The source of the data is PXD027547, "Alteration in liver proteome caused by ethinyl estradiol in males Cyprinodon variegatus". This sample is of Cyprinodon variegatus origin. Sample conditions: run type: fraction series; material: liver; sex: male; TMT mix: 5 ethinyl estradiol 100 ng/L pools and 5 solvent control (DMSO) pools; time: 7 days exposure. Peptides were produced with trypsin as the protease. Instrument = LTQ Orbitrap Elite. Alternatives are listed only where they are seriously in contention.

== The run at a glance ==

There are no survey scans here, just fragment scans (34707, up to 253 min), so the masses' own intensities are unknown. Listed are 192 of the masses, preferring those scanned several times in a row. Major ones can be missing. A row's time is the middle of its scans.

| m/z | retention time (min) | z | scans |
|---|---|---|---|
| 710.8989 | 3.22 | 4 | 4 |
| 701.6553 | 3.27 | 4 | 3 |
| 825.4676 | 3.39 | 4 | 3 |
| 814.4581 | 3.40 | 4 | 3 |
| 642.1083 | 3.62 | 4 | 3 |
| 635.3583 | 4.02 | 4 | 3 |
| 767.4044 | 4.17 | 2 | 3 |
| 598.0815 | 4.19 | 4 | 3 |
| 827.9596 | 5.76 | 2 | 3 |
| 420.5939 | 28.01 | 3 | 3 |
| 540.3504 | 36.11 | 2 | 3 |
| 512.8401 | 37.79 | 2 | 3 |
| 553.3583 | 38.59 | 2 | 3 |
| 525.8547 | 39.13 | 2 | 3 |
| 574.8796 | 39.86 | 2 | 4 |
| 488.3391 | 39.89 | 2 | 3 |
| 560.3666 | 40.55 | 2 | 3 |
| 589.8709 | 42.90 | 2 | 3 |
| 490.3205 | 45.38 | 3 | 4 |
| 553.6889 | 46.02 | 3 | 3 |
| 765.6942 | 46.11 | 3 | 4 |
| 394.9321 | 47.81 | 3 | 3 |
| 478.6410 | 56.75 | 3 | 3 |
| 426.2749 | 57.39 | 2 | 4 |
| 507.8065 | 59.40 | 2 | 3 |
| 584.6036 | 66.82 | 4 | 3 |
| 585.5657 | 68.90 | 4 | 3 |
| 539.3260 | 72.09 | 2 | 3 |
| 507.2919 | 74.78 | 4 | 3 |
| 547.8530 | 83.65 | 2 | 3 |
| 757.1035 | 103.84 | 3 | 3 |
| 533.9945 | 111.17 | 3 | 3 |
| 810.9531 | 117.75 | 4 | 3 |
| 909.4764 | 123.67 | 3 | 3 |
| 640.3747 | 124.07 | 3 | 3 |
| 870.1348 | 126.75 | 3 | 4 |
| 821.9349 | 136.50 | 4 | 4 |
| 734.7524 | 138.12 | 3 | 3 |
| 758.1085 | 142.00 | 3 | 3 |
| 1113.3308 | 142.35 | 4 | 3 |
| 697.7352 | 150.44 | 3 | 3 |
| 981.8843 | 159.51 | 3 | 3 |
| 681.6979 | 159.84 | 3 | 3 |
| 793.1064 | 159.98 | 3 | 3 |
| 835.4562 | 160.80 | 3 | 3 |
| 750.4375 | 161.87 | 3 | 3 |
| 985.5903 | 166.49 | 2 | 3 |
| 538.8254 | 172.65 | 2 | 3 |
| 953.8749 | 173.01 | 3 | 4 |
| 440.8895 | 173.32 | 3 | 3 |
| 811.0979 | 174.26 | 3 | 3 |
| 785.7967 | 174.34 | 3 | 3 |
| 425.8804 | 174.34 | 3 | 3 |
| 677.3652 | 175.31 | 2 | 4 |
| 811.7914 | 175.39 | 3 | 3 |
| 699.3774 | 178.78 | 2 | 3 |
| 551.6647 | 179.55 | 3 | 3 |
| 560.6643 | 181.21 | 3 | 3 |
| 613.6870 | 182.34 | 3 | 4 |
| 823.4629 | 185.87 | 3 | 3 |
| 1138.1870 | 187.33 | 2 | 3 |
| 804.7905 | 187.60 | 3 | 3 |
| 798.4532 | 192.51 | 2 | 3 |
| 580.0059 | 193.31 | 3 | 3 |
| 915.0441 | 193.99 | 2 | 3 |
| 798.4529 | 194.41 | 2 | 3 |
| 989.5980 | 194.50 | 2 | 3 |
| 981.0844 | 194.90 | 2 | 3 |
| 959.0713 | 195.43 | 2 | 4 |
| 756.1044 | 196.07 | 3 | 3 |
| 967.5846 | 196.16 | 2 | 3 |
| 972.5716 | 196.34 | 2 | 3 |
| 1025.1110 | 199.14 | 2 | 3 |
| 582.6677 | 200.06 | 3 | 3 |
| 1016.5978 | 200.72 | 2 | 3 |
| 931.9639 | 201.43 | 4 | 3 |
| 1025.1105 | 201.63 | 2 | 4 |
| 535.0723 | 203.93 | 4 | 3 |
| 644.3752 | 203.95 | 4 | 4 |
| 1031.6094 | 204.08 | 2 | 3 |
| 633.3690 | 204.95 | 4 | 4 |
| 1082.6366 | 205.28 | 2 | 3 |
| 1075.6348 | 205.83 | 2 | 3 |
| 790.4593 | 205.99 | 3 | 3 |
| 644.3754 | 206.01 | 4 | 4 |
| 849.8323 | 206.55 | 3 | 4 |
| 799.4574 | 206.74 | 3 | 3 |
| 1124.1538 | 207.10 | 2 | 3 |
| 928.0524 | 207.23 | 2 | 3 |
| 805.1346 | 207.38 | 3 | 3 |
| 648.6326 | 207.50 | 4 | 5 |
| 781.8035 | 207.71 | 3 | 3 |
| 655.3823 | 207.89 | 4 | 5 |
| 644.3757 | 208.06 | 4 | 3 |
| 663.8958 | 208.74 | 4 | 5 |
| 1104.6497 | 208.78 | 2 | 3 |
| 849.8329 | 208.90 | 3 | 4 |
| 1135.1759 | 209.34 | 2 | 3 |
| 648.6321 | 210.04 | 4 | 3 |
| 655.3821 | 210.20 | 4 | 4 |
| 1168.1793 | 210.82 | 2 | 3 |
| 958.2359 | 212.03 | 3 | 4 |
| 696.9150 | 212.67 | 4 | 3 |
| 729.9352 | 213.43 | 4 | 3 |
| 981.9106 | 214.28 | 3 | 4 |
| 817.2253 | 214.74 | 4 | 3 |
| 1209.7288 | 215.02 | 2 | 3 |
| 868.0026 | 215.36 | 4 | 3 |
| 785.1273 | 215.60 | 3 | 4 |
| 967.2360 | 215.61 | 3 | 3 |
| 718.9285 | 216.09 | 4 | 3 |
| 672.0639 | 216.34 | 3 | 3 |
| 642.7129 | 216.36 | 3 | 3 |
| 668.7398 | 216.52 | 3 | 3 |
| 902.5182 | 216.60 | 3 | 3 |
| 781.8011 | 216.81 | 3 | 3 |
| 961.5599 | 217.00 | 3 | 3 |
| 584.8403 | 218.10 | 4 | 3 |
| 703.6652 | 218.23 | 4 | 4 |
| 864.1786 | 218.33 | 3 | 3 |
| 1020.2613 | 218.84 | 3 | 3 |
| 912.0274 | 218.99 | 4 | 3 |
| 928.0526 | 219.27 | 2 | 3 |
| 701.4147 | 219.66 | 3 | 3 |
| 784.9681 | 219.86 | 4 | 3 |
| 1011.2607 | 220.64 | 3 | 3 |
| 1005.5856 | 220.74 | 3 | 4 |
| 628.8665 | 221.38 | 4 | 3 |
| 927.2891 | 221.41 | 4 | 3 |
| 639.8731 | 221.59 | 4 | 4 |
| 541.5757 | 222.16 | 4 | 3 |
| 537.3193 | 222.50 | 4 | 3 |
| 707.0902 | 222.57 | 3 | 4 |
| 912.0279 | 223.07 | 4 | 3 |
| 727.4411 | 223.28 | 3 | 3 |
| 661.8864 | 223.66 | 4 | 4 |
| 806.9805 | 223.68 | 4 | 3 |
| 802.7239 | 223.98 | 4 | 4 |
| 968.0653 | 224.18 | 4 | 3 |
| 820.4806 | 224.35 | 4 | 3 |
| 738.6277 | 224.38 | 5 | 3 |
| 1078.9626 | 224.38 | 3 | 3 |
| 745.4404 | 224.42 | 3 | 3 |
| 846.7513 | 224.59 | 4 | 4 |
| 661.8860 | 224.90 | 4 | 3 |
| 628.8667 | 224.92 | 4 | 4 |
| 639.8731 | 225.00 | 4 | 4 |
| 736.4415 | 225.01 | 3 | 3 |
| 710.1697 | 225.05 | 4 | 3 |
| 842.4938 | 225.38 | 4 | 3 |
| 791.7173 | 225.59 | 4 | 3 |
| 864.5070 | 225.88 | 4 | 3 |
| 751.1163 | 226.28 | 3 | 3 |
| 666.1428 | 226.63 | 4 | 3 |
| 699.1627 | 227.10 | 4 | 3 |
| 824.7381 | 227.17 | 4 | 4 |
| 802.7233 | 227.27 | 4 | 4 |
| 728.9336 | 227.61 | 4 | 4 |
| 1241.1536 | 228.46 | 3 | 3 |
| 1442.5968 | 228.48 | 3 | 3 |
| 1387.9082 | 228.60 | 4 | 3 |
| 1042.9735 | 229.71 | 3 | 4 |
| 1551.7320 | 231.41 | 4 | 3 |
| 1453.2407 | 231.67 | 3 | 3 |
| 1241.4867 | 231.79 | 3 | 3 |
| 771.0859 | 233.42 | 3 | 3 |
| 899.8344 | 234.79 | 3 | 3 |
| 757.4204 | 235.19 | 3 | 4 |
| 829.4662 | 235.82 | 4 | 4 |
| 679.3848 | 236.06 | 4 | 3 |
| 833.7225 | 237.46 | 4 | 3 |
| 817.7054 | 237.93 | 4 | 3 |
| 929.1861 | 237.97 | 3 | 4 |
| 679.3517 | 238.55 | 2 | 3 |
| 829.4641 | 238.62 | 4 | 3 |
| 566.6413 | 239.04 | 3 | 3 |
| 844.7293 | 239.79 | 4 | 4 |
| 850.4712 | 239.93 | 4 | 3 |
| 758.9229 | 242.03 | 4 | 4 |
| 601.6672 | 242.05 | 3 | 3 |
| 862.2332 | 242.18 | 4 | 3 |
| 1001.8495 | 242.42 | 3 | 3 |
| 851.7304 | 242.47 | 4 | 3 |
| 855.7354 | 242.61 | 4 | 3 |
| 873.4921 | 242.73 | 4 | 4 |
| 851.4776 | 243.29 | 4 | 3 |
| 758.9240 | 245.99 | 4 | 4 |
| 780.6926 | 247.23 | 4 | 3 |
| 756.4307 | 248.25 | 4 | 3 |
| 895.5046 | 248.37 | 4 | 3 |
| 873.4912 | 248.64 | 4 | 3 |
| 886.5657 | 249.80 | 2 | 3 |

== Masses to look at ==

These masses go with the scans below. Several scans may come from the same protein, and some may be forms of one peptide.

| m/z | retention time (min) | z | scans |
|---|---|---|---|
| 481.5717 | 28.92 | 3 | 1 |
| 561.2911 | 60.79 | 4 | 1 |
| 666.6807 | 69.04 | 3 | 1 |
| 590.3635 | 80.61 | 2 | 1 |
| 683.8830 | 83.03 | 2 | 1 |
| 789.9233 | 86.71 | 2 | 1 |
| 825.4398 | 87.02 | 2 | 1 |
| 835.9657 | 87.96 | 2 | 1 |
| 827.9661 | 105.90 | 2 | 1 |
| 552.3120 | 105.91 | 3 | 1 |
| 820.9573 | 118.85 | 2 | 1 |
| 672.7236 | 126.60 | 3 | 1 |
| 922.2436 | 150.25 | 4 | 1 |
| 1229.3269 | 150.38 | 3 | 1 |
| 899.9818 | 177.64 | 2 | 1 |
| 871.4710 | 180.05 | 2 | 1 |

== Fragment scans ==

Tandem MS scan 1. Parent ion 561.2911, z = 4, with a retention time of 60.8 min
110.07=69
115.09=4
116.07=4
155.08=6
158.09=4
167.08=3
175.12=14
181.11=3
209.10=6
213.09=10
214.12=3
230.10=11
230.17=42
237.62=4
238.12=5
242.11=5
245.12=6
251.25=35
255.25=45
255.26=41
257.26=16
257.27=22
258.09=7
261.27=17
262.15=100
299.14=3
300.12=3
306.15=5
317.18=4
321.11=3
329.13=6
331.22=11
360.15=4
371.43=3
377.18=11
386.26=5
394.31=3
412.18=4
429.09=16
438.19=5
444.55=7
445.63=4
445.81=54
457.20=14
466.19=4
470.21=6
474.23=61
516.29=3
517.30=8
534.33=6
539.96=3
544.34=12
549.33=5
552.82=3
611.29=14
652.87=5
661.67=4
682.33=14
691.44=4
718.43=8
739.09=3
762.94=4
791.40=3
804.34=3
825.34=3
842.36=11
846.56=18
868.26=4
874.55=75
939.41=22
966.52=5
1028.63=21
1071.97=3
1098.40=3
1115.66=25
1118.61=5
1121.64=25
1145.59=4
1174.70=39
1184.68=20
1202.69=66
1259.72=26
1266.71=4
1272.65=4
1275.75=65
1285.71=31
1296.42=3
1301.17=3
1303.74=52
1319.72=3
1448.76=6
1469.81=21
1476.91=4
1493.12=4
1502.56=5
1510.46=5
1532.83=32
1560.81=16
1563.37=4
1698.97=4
Assigned peaks: {"y1 +R": 175.12, "y2 +S": 262.15, "y3 +N[Deamidated]": 377.18, "y4 +P": 474.23, "y4^2+": 237.62, "y5 +H": 611.29, "y5^2+": 306.15, "y6 +A": 682.33, "y7 +C[Carbamidomethyl]": 842.36, "y8 +P": 939.41, "y8^2+": 470.21, "b1 +[TMT6plex]-T": 331.22, "b2 +W": 517.30, "b3 +K[TMT6plex]": 874.55, "b5 +PG": 1028.63, "b6 +S": 1115.66, "b7 +S": 1202.69, "b8 +T": 1303.74, "b10 +PC[Carbamidomethyl]": 1560.81, "y1-17": 158.09, "y2-17": 245.12, "y3-17": 360.15, "y4-17": 457.20, "y7-17": 825.34, "b6-18^2+": 549.33, "b7-18": 1184.68, "a3": 846.56, "a7": 1174.70, "a8": 1275.75, "a10": 1532.83, "internal-PG": 155.08, "internal-AH-28": 181.11, "internal-AH": 209.10, "internal-PN[Deamidated]": 213.09, "internal-PC[Carbamidomethyl]-28": 230.10, "internal-PGS": 242.11, "internal-PC[Carbamidomethyl]": 258.09, "internal-PN[Deamidated]S": 300.12, "internal-PC[Carbamidomethyl]A": 329.13, "internal-PC[Carbamidomethyl]AH": 466.19, "immonium H": 110.07, "intact tag": 230.17}
Likeliest peptide: [TMT6plex]-TWK[TMT6plex]PGSSTPC[Carbamidomethyl]AHPN[Deamidated]SR, secure
From: phosphoenolpyruvate carboxykinase (GTP) (A0A3Q2FEZ2)

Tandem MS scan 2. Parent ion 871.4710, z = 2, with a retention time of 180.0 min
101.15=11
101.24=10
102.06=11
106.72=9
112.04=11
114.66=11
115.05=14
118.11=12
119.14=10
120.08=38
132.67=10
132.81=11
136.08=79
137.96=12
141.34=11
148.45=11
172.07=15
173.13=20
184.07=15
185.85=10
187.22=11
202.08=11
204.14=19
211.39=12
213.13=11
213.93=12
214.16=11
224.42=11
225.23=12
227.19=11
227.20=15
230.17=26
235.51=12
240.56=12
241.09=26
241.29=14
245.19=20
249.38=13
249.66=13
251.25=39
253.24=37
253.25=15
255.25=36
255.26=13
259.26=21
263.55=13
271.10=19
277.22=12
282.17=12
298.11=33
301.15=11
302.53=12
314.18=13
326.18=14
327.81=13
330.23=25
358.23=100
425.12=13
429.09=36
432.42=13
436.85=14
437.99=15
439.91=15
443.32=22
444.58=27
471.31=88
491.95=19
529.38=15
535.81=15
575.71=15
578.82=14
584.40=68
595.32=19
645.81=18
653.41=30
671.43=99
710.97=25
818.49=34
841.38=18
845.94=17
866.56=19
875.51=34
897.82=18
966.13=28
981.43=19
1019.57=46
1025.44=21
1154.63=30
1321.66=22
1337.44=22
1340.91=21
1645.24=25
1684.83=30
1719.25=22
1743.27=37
Assigned peaks: {"y2 +LL": 245.19, "b1 +[TMT6plex]-Q": 358.23, "b2 +I": 471.31, "b3 +L": 584.40, "b4 +S": 671.43, "b5 +F": 818.49, "b6 +G": 875.51, "b8 +SG": 1019.57, "b4-18": 653.41, "a1": 330.23, "a2": 443.32, "internal-GSG-18": 184.07, "internal-GSG": 202.08, "immonium F": 120.08, "immonium Y": 136.08, "intact tag": 230.17}
Likeliest peptide: [TMT6plex]-QILSFGSGYGGNSLL, secure
From: phosphoenolpyruvate carboxykinase (GTP) (A0A3Q2FEZ2)

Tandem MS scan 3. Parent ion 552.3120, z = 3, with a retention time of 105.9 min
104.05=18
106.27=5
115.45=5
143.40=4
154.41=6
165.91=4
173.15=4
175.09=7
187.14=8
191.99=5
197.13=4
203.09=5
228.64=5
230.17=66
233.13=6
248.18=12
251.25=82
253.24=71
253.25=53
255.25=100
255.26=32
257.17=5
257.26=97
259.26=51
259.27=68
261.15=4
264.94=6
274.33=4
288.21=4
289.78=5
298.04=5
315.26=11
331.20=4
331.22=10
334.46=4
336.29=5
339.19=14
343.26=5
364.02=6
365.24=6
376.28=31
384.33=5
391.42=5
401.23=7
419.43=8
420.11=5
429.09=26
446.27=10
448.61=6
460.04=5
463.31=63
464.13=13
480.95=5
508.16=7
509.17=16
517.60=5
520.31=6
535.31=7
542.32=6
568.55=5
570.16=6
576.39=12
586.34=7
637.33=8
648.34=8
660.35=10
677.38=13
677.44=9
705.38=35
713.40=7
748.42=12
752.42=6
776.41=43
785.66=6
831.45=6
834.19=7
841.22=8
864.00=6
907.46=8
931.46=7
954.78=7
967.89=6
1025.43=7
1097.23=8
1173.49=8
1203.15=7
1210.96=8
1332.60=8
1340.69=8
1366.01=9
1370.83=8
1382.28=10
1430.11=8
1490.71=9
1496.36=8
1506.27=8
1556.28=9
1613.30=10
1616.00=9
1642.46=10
Assigned peaks: {"y1 +K[TMT6plex]": 376.28, "y2 +S": 463.31, "y3 +I": 576.39, "y4 +T": 677.44, "b1 +[TMT6plex]-T": 331.22, "b3 +NP": 542.32, "b4 +Y": 705.38, "b5 +A": 776.41, "b6 +M": 907.46, "a4": 677.38, "a5": 748.42, "immonium M": 104.05, "intact tag": 230.17}
Likeliest peptide: [TMT6plex]-TNPYAMATISK[TMT6plex], secure
From: phosphoenolpyruvate carboxykinase (GTP) (A0A3Q2FEZ2)

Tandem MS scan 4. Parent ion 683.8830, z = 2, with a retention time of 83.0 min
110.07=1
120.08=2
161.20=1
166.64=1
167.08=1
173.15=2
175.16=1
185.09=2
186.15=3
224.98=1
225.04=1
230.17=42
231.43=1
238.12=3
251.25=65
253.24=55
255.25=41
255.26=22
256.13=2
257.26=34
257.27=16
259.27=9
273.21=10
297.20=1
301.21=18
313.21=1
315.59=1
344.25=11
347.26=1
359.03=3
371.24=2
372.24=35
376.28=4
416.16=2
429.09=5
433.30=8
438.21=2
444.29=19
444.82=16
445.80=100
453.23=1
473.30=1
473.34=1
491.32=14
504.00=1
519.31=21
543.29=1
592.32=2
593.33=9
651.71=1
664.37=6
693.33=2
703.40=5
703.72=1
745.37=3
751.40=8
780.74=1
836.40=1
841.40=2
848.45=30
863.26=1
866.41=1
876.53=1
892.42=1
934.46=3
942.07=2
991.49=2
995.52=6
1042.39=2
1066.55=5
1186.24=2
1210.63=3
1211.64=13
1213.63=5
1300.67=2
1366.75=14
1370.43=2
Assigned peaks: {"y1 +K[TMT6plex]": 376.28, "y2 +G": 433.30, "y3 +C[Carbamidomethyl]": 593.33, "y4 +A": 664.37, "y5 +S": 751.40, "y6 +P": 848.45, "y7 +F": 995.52, "y8 +A": 1066.55, "b1 +[TMT6plex]-A": 301.21, "b2 +A": 372.24, "b3 +F": 519.31, "b5 +PS": 703.40, "b7 +AC[Carbamidomethyl]": 934.46, "b8 +G": 991.49, "a1": 273.21, "a2": 344.25, "a3": 491.32, "parent": 1366.75, "internal-PSA-18": 238.12, "internal-PSA": 256.13, "internal-PSAC[Carbamidomethyl]": 416.16, "immonium F": 120.08, "intact tag": 230.17}
Likeliest peptide: [TMT6plex]-AAFPSAC[Carbamidomethyl]GK[TMT6plex], secure
From: phosphoenolpyruvate carboxykinase (GTP) (A0A3Q2FEZ2)

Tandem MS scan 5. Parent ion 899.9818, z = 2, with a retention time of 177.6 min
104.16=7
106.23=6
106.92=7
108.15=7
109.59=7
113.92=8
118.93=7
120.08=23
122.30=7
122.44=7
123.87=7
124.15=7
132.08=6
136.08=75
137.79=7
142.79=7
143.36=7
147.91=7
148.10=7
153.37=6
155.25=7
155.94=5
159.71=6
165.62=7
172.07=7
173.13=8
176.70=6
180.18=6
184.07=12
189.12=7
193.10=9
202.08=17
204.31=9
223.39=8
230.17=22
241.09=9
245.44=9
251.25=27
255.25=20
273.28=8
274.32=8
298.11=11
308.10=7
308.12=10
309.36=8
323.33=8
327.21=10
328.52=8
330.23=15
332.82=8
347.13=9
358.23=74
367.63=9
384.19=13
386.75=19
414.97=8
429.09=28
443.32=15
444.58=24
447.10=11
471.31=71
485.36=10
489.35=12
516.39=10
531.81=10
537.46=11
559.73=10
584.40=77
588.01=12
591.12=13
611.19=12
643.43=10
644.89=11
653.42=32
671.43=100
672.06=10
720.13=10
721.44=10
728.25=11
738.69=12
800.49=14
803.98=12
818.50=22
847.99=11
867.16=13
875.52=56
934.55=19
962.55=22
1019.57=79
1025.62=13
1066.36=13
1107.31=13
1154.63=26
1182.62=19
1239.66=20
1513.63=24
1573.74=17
Compared with scan 2, this peptide measures about 57.02 Da heavier. The peaks in common include that scan's b1, b2, b3, b4, b5, b6 and b8.
Assigned peaks: {"y2 +LG": 189.12, "b1 +[TMT6plex]-Q": 358.23, "b2 +I": 471.31, "b3 +L": 584.40, "b4 +S": 671.43, "b5 +F": 818.50, "b6 +G": 875.52, "b7 +S": 962.55, "b8 +G": 1019.57, "b10 +YG": 1239.66, "b4-18": 653.42, "b5-18": 800.49, "a1": 330.23, "a2": 443.32, "a4": 643.43, "a7": 934.55, "internal-GN": 172.07, "internal-NS-18": 184.07, "internal-NS": 202.08, "internal-SGY": 308.12, "immonium F": 120.08, "immonium Y": 136.08, "intact tag": 230.17}
Likeliest peptide: [TMT6plex]-QILSFGSGYGGNSLLG, secure
From: phosphoenolpyruvate carboxykinase (GTP) (A0A3Q2FEZ2)

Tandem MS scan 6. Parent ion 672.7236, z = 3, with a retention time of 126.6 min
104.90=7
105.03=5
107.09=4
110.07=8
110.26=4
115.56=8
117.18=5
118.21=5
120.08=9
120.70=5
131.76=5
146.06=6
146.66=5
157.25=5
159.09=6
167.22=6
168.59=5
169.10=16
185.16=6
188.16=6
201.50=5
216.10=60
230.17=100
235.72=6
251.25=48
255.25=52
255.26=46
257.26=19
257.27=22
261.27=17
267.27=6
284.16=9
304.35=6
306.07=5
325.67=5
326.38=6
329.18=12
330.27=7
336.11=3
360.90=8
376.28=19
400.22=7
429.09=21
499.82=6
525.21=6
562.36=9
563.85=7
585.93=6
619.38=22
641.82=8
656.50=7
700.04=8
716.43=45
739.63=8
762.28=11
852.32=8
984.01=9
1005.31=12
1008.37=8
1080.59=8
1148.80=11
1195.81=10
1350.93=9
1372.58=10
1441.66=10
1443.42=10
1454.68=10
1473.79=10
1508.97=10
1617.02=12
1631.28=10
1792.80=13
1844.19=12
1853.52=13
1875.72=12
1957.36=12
Assigned peaks: {"y1 +K[TMT6plex]": 376.28, "y2 +W": 562.36, "y3 +G": 619.38, "y4 +P": 716.43, "b2 +TN": 216.10, "b3 +L": 329.18, "b4 +A": 400.22, "immonium W": 159.09, "intact tag": 230.17}
Likeliest peptide: TNLAMMK[TMT6plex]PALPGWK[TMT6plex], secure
From: phosphoenolpyruvate carboxykinase (GTP) (A0A3Q2FEZ2)

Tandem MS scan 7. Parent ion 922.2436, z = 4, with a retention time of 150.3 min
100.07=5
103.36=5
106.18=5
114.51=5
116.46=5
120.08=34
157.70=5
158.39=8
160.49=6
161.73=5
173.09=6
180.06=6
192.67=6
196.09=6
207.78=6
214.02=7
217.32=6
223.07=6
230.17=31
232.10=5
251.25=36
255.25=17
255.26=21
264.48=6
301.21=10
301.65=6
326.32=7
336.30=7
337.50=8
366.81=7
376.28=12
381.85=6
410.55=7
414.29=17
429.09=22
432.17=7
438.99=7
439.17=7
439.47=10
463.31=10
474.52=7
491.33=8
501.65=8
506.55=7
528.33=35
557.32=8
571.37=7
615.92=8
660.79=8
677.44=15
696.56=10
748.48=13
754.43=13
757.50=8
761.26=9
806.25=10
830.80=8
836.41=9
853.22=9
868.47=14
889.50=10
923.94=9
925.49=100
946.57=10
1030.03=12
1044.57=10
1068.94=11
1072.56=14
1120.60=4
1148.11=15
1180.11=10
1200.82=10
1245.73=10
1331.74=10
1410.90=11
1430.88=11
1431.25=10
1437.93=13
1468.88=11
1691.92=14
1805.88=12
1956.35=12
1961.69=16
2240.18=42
Against scan 3, this peptide measures about 2031.03 Da heavier. The peaks in common include scan 3's y1, y2 and y4.
Assigned peaks: {"y1 +K[TMT6plex]": 376.28, "y2 +S": 463.31, "y4 +TI": 677.44, "y5 +A": 748.48, "y17": 2240.18, "y17^2+": 1120.60, "b1 +[TMT6plex]-A": 301.21, "b2 +I": 414.29, "b3 +N": 528.33, "b5 +PE": 754.43, "b6 +N": 868.47, "b7 +G": 925.49, "b8 +F": 1072.56, "a8": 1044.57, "immonium F": 120.08, "intact tag": 230.17}
Likeliest peptide: [TMT6plex]-AINPENGFFGVAPGTSDK[TMT6plex]TNPYAMATISK[TMT6plex], probable
From: phosphoenolpyruvate carboxykinase (GTP) (A0A3Q2FEZ2)

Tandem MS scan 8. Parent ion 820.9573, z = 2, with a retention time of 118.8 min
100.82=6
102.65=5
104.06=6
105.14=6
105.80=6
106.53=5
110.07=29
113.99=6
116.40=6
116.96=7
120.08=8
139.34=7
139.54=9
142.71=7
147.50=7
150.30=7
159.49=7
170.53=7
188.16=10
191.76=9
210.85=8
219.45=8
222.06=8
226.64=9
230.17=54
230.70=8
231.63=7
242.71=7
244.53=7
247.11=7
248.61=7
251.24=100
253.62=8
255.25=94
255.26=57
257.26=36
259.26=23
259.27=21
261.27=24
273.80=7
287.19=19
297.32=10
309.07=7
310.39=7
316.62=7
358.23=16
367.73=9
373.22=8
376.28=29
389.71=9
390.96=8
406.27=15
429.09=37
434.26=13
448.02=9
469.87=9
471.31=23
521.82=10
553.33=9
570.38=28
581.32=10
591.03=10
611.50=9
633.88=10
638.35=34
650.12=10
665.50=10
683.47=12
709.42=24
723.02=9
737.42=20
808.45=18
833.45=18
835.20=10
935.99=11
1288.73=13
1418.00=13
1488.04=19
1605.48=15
Assigned peaks: {"y1 +K[TMT6plex]": 376.28, "y6": 833.45, "b1 +[TMT6plex]-G": 287.19, "b2 +F": 434.26, "b3 +F": 581.32, "b4 +G": 638.35, "b5 +V": 737.42, "b6 +A": 808.45, "a2": 406.27, "a3": 553.33, "a5": 709.42, "immonium F": 120.08, "intact tag": 230.17}
Likeliest peptide: [TMT6plex]-GFFGVAPGTSDK[TMT6plex], secure
From: phosphoenolpyruvate carboxykinase (GTP) (A0A3Q2FEZ2)

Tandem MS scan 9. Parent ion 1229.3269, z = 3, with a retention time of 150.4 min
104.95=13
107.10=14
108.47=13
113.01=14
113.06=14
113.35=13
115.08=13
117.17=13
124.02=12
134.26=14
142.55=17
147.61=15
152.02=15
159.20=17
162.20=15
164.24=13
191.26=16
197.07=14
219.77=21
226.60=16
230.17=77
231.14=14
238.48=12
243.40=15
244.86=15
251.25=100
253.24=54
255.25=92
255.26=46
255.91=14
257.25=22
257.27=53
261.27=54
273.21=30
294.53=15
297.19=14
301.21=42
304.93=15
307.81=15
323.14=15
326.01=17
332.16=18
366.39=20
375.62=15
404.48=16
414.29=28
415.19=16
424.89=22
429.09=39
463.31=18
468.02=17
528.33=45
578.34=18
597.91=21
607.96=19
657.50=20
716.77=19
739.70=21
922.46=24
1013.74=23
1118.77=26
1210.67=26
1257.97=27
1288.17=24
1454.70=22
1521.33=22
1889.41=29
The same neutral mass as scan 7, in a different charge state and at about the same time. The peaks in common include scan 7's b1, b2, b3 and y2.
Assigned peaks: {"y2 +SK[TMT6plex]": 463.31, "y9": 1210.67, "b1 +[TMT6plex]-A": 301.21, "b2 +I": 414.29, "b3 +N": 528.33, "a1": 273.21, "intact tag": 230.17}
Likeliest peptide: [TMT6plex]-AINPENGFFGVAPGTSDK[TMT6plex]TNPYAMATISK[TMT6plex], uncertain
From: phosphoenolpyruvate carboxykinase (GTP) (A0A3Q2FEZ2), if the peptide is right

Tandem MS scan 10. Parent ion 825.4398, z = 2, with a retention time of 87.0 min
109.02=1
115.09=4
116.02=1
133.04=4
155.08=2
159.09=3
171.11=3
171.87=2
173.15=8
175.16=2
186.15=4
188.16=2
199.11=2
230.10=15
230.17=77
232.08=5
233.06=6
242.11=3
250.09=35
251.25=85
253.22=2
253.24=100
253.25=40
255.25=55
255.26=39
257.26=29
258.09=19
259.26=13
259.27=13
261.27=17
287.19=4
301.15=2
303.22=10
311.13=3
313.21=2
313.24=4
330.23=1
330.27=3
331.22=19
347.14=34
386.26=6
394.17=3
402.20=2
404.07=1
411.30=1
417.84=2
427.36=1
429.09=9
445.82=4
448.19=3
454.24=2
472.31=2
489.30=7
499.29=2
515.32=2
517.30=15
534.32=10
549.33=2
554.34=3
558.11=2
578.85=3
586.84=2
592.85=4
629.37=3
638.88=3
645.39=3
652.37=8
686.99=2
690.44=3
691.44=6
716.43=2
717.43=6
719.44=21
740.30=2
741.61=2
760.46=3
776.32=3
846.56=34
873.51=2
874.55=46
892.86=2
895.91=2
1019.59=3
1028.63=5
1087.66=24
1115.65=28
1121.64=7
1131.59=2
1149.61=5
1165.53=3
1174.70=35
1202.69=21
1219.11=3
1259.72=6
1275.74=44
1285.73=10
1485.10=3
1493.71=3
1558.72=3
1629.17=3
Compared with scan 1, the neutral mass is about 592.27 Da lighter. The peaks in common include that scan's b1, b2, b3, b5, b6 and b7. Moved by the same mass: that scan's y7 to 250.09 (y2 here), y8 to 347.14 (y3 here).
Assigned peaks: {"y2 +C[Carbamidomethyl]A": 250.09, "y3 +P": 347.14, "y4 +T": 448.19, "y8": 776.32, "b1 +[TMT6plex]-T": 331.22, "b2 +W": 517.30, "b3 +K[TMT6plex]": 874.55, "b5 +PG": 1028.63, "b6 +S": 1115.65, "b7 +S": 1202.69, "b8^2+ +T": 652.37, "y2-18": 232.08, "b2-18": 499.29, "b6-18^2+": 549.33, "b7-18^2+": 592.85, "b8-18": 1285.73, "a1": 303.22, "a2": 489.30, "a3": 846.56, "a6": 1087.66, "a7": 1174.70, "internal-PGS": 242.11, "immonium C(cam)": 133.04, "immonium W": 159.09, "intact tag": 230.17}
Likeliest peptide: [TMT6plex]-TWK[TMT6plex]PGSSTPC[Carbamidomethyl]A, secure
From: phosphoenolpyruvate carboxykinase (GTP) (A0A3Q2FEZ2)

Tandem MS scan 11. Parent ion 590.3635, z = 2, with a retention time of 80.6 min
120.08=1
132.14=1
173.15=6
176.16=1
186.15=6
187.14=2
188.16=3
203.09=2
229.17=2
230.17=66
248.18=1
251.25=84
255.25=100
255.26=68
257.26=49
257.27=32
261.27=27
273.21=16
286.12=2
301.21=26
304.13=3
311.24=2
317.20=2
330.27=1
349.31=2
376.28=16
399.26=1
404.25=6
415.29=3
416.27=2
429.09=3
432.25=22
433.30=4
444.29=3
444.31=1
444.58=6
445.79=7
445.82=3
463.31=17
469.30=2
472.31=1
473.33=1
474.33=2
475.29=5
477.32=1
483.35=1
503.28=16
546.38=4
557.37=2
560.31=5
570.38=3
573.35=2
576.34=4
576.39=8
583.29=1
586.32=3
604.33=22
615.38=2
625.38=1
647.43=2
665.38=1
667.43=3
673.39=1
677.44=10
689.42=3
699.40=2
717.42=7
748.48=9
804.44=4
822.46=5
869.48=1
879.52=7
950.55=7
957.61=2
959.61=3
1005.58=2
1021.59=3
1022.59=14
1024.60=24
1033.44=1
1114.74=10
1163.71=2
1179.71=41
Against scan 3, the neutral mass is about 475.20 Da lighter. Shared peaks include scan 3's y1, y2, y3 and y4. Shifted by that mass: scan 3's b5 to 301.21 (b1 here), b6 to 432.25 (b2 here).
Assigned peaks: {"y1 +K[TMT6plex]": 376.28, "y2 +S": 463.31, "y3 +I": 576.39, "y4 +T": 677.44, "y5 +A": 748.48, "y6 +M": 879.52, "b1 +[TMT6plex]-A": 301.21, "b2 +M": 432.25, "b3 +A": 503.28, "b4 +T": 604.33, "b5 +I": 717.42, "b6 +S": 804.44, "b4-18": 586.32, "b5-18": 699.40, "a1": 273.21, "a2": 404.25, "a3": 475.29, "a4": 576.34, "a5": 689.42, "parent": 1179.71, "internal-MAT-18": 286.12, "internal-MAT": 304.13, "intact tag": 230.17}
Likeliest peptide: [TMT6plex]-AMATISK[TMT6plex], secure
From: phosphoenolpyruvate carboxykinase (GTP) (A0A3Q2FEZ2)

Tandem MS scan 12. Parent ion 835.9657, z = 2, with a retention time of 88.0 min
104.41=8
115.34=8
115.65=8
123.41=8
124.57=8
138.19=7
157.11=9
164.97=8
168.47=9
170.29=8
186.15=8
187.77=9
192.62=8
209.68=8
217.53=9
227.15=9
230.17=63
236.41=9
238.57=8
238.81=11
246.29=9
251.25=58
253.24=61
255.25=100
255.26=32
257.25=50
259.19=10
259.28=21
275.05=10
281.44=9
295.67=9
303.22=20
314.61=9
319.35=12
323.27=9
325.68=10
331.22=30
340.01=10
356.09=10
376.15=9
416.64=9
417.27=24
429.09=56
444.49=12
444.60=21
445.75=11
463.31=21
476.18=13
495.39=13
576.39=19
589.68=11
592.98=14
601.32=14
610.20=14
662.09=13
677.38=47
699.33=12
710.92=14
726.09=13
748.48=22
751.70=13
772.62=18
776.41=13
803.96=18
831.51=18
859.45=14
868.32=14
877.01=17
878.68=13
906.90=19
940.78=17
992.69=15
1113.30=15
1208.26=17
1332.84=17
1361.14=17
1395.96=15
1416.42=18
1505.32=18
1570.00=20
Relative to scan 3, the neutral mass is about 16.00 Da heavier. Recurring here: scan 3's b1, b5, y2 and y3.
Assigned peaks: {"y2 +SK[TMT6plex]": 463.31, "y3 +I": 576.39, "y5 +AT": 748.48, "b1 +[TMT6plex]-T": 331.22, "b5": 776.41, "y6-64": 831.51, "b6-64": 859.45, "a1": 303.22, "a2": 417.27, "intact tag": 230.17}
Likeliest peptide: [TMT6plex]-TNPYAM[Oxidation]ATISK[TMT6plex], probable
From: phosphoenolpyruvate carboxykinase (GTP) (A0A3Q2FEZ2)

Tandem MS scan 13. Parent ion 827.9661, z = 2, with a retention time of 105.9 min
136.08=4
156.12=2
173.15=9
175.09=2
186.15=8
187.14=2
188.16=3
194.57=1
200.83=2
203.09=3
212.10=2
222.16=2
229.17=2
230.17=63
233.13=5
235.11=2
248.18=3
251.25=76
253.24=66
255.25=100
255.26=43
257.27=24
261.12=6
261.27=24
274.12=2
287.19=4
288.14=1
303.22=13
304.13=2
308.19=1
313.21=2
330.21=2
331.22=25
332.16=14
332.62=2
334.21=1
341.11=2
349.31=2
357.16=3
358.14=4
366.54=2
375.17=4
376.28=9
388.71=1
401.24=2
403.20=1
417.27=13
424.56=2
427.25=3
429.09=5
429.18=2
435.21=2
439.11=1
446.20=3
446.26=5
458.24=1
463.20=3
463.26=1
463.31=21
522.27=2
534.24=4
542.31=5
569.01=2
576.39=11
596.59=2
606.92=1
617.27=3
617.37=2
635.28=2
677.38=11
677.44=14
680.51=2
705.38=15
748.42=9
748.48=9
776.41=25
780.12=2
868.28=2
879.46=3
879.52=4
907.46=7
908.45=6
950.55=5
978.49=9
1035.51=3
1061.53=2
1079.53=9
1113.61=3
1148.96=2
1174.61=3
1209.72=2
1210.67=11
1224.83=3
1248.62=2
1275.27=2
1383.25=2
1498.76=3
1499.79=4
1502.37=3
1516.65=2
The same neutral mass as scan 3, at another charge and at about the same time. Shared peaks include scan 3's b3, b4, b5, b6, y1, y2, y3 and y4.
Assigned peaks: {"y1 +K[TMT6plex]": 376.28, "y2 +S": 463.31, "y3 +I": 576.39, "y4 +T": 677.44, "y5 +A": 748.48, "y6 +M": 879.52, "y7 +A": 950.55, "y8 +Y": 1113.61, "y9 +P": 1210.67, "b1 +[TMT6plex]-T": 331.22, "b3 +NP": 542.31, "b4 +Y": 705.38, "b5 +A": 776.41, "b6 +M": 907.46, "b7 +A": 978.49, "b8 +T": 1079.53, "b2-18": 427.25, "b8-18": 1061.53, "b9-18": 1174.61, "a1": 303.22, "a2": 417.27, "a4": 677.38, "a5": 748.42, "a6": 879.46, "internal-AMA": 274.12, "internal-MAT": 304.13, "internal-PYA": 332.16, "internal-NPY": 375.17, "internal-NPYA": 446.20, "internal-PYAM": 463.20, "internal-PYAMA": 534.24, "internal-PYAMAT": 635.28, "immonium Y": 136.08, "intact tag": 230.17}
Likeliest peptide: [TMT6plex]-TNPYAMATISK[TMT6plex], secure
From: phosphoenolpyruvate carboxykinase (GTP) (A0A3Q2FEZ2)

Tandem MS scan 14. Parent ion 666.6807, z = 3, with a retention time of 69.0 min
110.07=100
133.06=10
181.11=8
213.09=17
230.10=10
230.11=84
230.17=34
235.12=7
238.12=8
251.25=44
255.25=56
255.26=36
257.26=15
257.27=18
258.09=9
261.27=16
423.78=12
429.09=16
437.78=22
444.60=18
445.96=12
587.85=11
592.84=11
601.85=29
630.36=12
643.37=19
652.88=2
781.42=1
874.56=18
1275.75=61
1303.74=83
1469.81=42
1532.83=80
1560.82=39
Compared with scan 1, this peptide measures about 244.12 Da lighter. Recurring here: that scan's b3, b8 and b10. Shifted by that mass: scan 1's y3 to 133.06 (y1 here), y4 to 230.11 (y2 here).
Assigned peaks: {"y1 +N": 133.06, "y2 +P": 230.11, "b3 +[TMT6plex]-TWK[TMT6plex]": 874.56, "b3^2+": 437.78, "b7^2+": 601.85, "b8 +T": 1303.74, "b10 +PC[Carbamidomethyl]": 1560.82, "y2-17": 213.09, "b7-18^2+": 592.84, "b8-18^2+": 643.37, "a8": 1275.75, "a10": 1532.83, "internal-PC[Carbamidomethyl]-28": 230.10, "internal-HP": 235.12, "internal-PC[Carbamidomethyl]": 258.09, "immonium H": 110.07, "intact tag": 230.17}
Likeliest peptide: [TMT6plex]-TWK[TMT6plex]PGSSTPC[Carbamidomethyl]AHPN, favoured
From: phosphoenolpyruvate carboxykinase (GTP) (A0A3Q2FEZ2), if the peptide is right

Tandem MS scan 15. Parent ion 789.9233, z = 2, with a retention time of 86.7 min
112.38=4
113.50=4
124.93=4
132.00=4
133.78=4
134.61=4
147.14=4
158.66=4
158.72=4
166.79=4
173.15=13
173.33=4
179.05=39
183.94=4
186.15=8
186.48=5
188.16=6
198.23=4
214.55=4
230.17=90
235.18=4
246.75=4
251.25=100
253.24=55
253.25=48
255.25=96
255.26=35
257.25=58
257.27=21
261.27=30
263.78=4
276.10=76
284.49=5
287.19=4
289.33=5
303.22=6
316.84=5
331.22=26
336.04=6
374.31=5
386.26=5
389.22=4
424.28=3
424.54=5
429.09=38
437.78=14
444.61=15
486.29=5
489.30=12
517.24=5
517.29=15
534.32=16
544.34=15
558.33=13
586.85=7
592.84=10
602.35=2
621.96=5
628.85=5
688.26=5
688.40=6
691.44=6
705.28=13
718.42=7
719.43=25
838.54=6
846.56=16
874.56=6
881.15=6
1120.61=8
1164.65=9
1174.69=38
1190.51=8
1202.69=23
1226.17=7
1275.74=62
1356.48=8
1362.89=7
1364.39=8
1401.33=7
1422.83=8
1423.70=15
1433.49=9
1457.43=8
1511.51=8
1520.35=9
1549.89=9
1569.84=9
Relative to scan 10, this peptide measures about 71.03 Da lighter. Shared peaks include scan 10's b1, b2, b3 and b7. Moved by the same mass: scan 10's y2 to 179.05 (y1 here), y3 to 276.10 (y2 here), y8 to 705.28 (y7 here).
Assigned peaks: {"y1 +C[Carbamidomethyl]": 179.05, "y2 +P": 276.10, "y7": 705.28, "b1 +[TMT6plex]-T": 331.22, "b2 +W": 517.29, "b3 +K[TMT6plex]": 874.56, "b6^2+ +PGS": 558.33, "b7 +S": 1202.69, "b7-18^2+": 592.84, "a1": 303.22, "a2": 489.30, "a3": 846.56, "a7": 1174.69, "intact tag": 230.17}
Likeliest peptide: [TMT6plex]-TWK[TMT6plex]PGSSTPC[Carbamidomethyl], secure
From: phosphoenolpyruvate carboxykinase (GTP) (A0A3Q2FEZ2)

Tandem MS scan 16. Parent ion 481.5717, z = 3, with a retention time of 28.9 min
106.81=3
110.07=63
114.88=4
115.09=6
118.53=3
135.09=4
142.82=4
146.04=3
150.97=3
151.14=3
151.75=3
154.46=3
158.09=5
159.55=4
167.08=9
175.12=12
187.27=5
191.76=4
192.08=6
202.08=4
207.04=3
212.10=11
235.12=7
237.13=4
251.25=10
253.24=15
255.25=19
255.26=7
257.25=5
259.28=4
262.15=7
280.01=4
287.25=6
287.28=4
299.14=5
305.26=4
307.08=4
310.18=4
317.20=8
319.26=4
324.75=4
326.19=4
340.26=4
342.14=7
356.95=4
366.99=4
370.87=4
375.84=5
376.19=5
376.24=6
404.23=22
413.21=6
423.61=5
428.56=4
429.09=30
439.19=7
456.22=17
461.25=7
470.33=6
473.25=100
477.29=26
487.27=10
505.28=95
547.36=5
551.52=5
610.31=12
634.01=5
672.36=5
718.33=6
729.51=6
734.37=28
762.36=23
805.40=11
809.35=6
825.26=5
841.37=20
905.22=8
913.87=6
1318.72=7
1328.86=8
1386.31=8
Assigned peaks: {"y1 +R": 175.12, "y2 +S": 262.15, "y3 +N": 376.19, "y4 +P": 473.25, "y4^2+": 237.13, "y5 +H": 610.31, "y7 +C[Carbamidomethyl]A": 841.37, "b1 +[TMT6plex]-S": 317.20, "b2 +S": 404.23, "b3 +T": 505.28, "b5 +PC[Carbamidomethyl]": 762.36, "y1-17": 158.09, "y4-17": 456.22, "b3-18": 487.27, "a2": 376.24, "a3": 477.29, "a5": 734.37, "internal-NS": 202.08, "internal-PN": 212.10, "internal-HP": 235.12, "internal-PNS": 299.14, "immonium H": 110.07}
Likeliest peptide: [TMT6plex]-SSTPC[Carbamidomethyl]AHPNSR, secure
From: phosphoenolpyruvate carboxykinase (GTP) (A0A3Q2FEZ2)

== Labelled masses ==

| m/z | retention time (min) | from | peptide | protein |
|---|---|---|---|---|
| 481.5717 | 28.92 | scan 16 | [TMT6plex]-SSTPC[Carbamidomethyl]AHPNSR | phosphoenolpyruvate carboxykinase (GTP) (A0A3Q2FEZ2) |
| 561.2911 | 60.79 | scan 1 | [TMT6plex]-TWK[TMT6plex]PGSSTPC[Carbamidomethyl]AHPN[Deamidated]SR | phosphoenolpyruvate carboxykinase (GTP) (A0A3Q2FEZ2) |
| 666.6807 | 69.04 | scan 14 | [TMT6plex]-TWK[TMT6plex]PGSSTPC[Carbamidomethyl]AHPN (uncertain) | phosphoenolpyruvate carboxykinase (GTP) (A0A3Q2FEZ2), if the peptide is right |
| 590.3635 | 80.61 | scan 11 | [TMT6plex]-AMATISK[TMT6plex] | phosphoenolpyruvate carboxykinase (GTP) (A0A3Q2FEZ2) |
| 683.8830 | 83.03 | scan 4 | [TMT6plex]-AAFPSAC[Carbamidomethyl]GK[TMT6plex] | phosphoenolpyruvate carboxykinase (GTP) (A0A3Q2FEZ2) |
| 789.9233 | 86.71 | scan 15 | [TMT6plex]-TWK[TMT6plex]PGSSTPC[Carbamidomethyl] | phosphoenolpyruvate carboxykinase (GTP) (A0A3Q2FEZ2) |
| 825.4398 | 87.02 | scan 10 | [TMT6plex]-TWK[TMT6plex]PGSSTPC[Carbamidomethyl]A | phosphoenolpyruvate carboxykinase (GTP) (A0A3Q2FEZ2) |
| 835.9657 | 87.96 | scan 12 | [TMT6plex]-TNPYAM[Oxidation]ATISK[TMT6plex] | phosphoenolpyruvate carboxykinase (GTP) (A0A3Q2FEZ2) |
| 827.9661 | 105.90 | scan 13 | [TMT6plex]-TNPYAMATISK[TMT6plex] | phosphoenolpyruvate carboxykinase (GTP) (A0A3Q2FEZ2) |
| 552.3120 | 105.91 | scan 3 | [TMT6plex]-TNPYAMATISK[TMT6plex] | phosphoenolpyruvate carboxykinase (GTP) (A0A3Q2FEZ2) |
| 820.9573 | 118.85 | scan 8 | [TMT6plex]-GFFGVAPGTSDK[TMT6plex] | phosphoenolpyruvate carboxykinase (GTP) (A0A3Q2FEZ2) |
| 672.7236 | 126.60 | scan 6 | TNLAMMK[TMT6plex]PALPGWK[TMT6plex] | phosphoenolpyruvate carboxykinase (GTP) (A0A3Q2FEZ2) |
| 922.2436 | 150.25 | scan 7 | [TMT6plex]-AINPENGFFGVAPGTSDK[TMT6plex]TNPYAMATISK[TMT6plex] | phosphoenolpyruvate carboxykinase (GTP) (A0A3Q2FEZ2) |
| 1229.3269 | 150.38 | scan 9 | [TMT6plex]-AINPENGFFGVAPGTSDK[TMT6plex]TNPYAMATISK[TMT6plex] (uncertain) | phosphoenolpyruvate carboxykinase (GTP) (A0A3Q2FEZ2), if the peptide is right |
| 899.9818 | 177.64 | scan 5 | [TMT6plex]-QILSFGSGYGGNSLLG | phosphoenolpyruvate carboxykinase (GTP) (A0A3Q2FEZ2) |
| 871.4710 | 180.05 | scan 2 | [TMT6plex]-QILSFGSGYGGNSLL | phosphoenolpyruvate carboxykinase (GTP) (A0A3Q2FEZ2) |

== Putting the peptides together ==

- Scans 1, 2, 3, 4, 5, 6, 7, 8, 10, 11, 12, 13, 15 and 16: 12 peptides of phosphoenolpyruvate carboxykinase (GTP) (A0A3Q2FEZ2). These scans cover residues 236-251, 291-313, 334-362 and 398-413 of its 635 residues. Scans 9 and 14 may belong here too.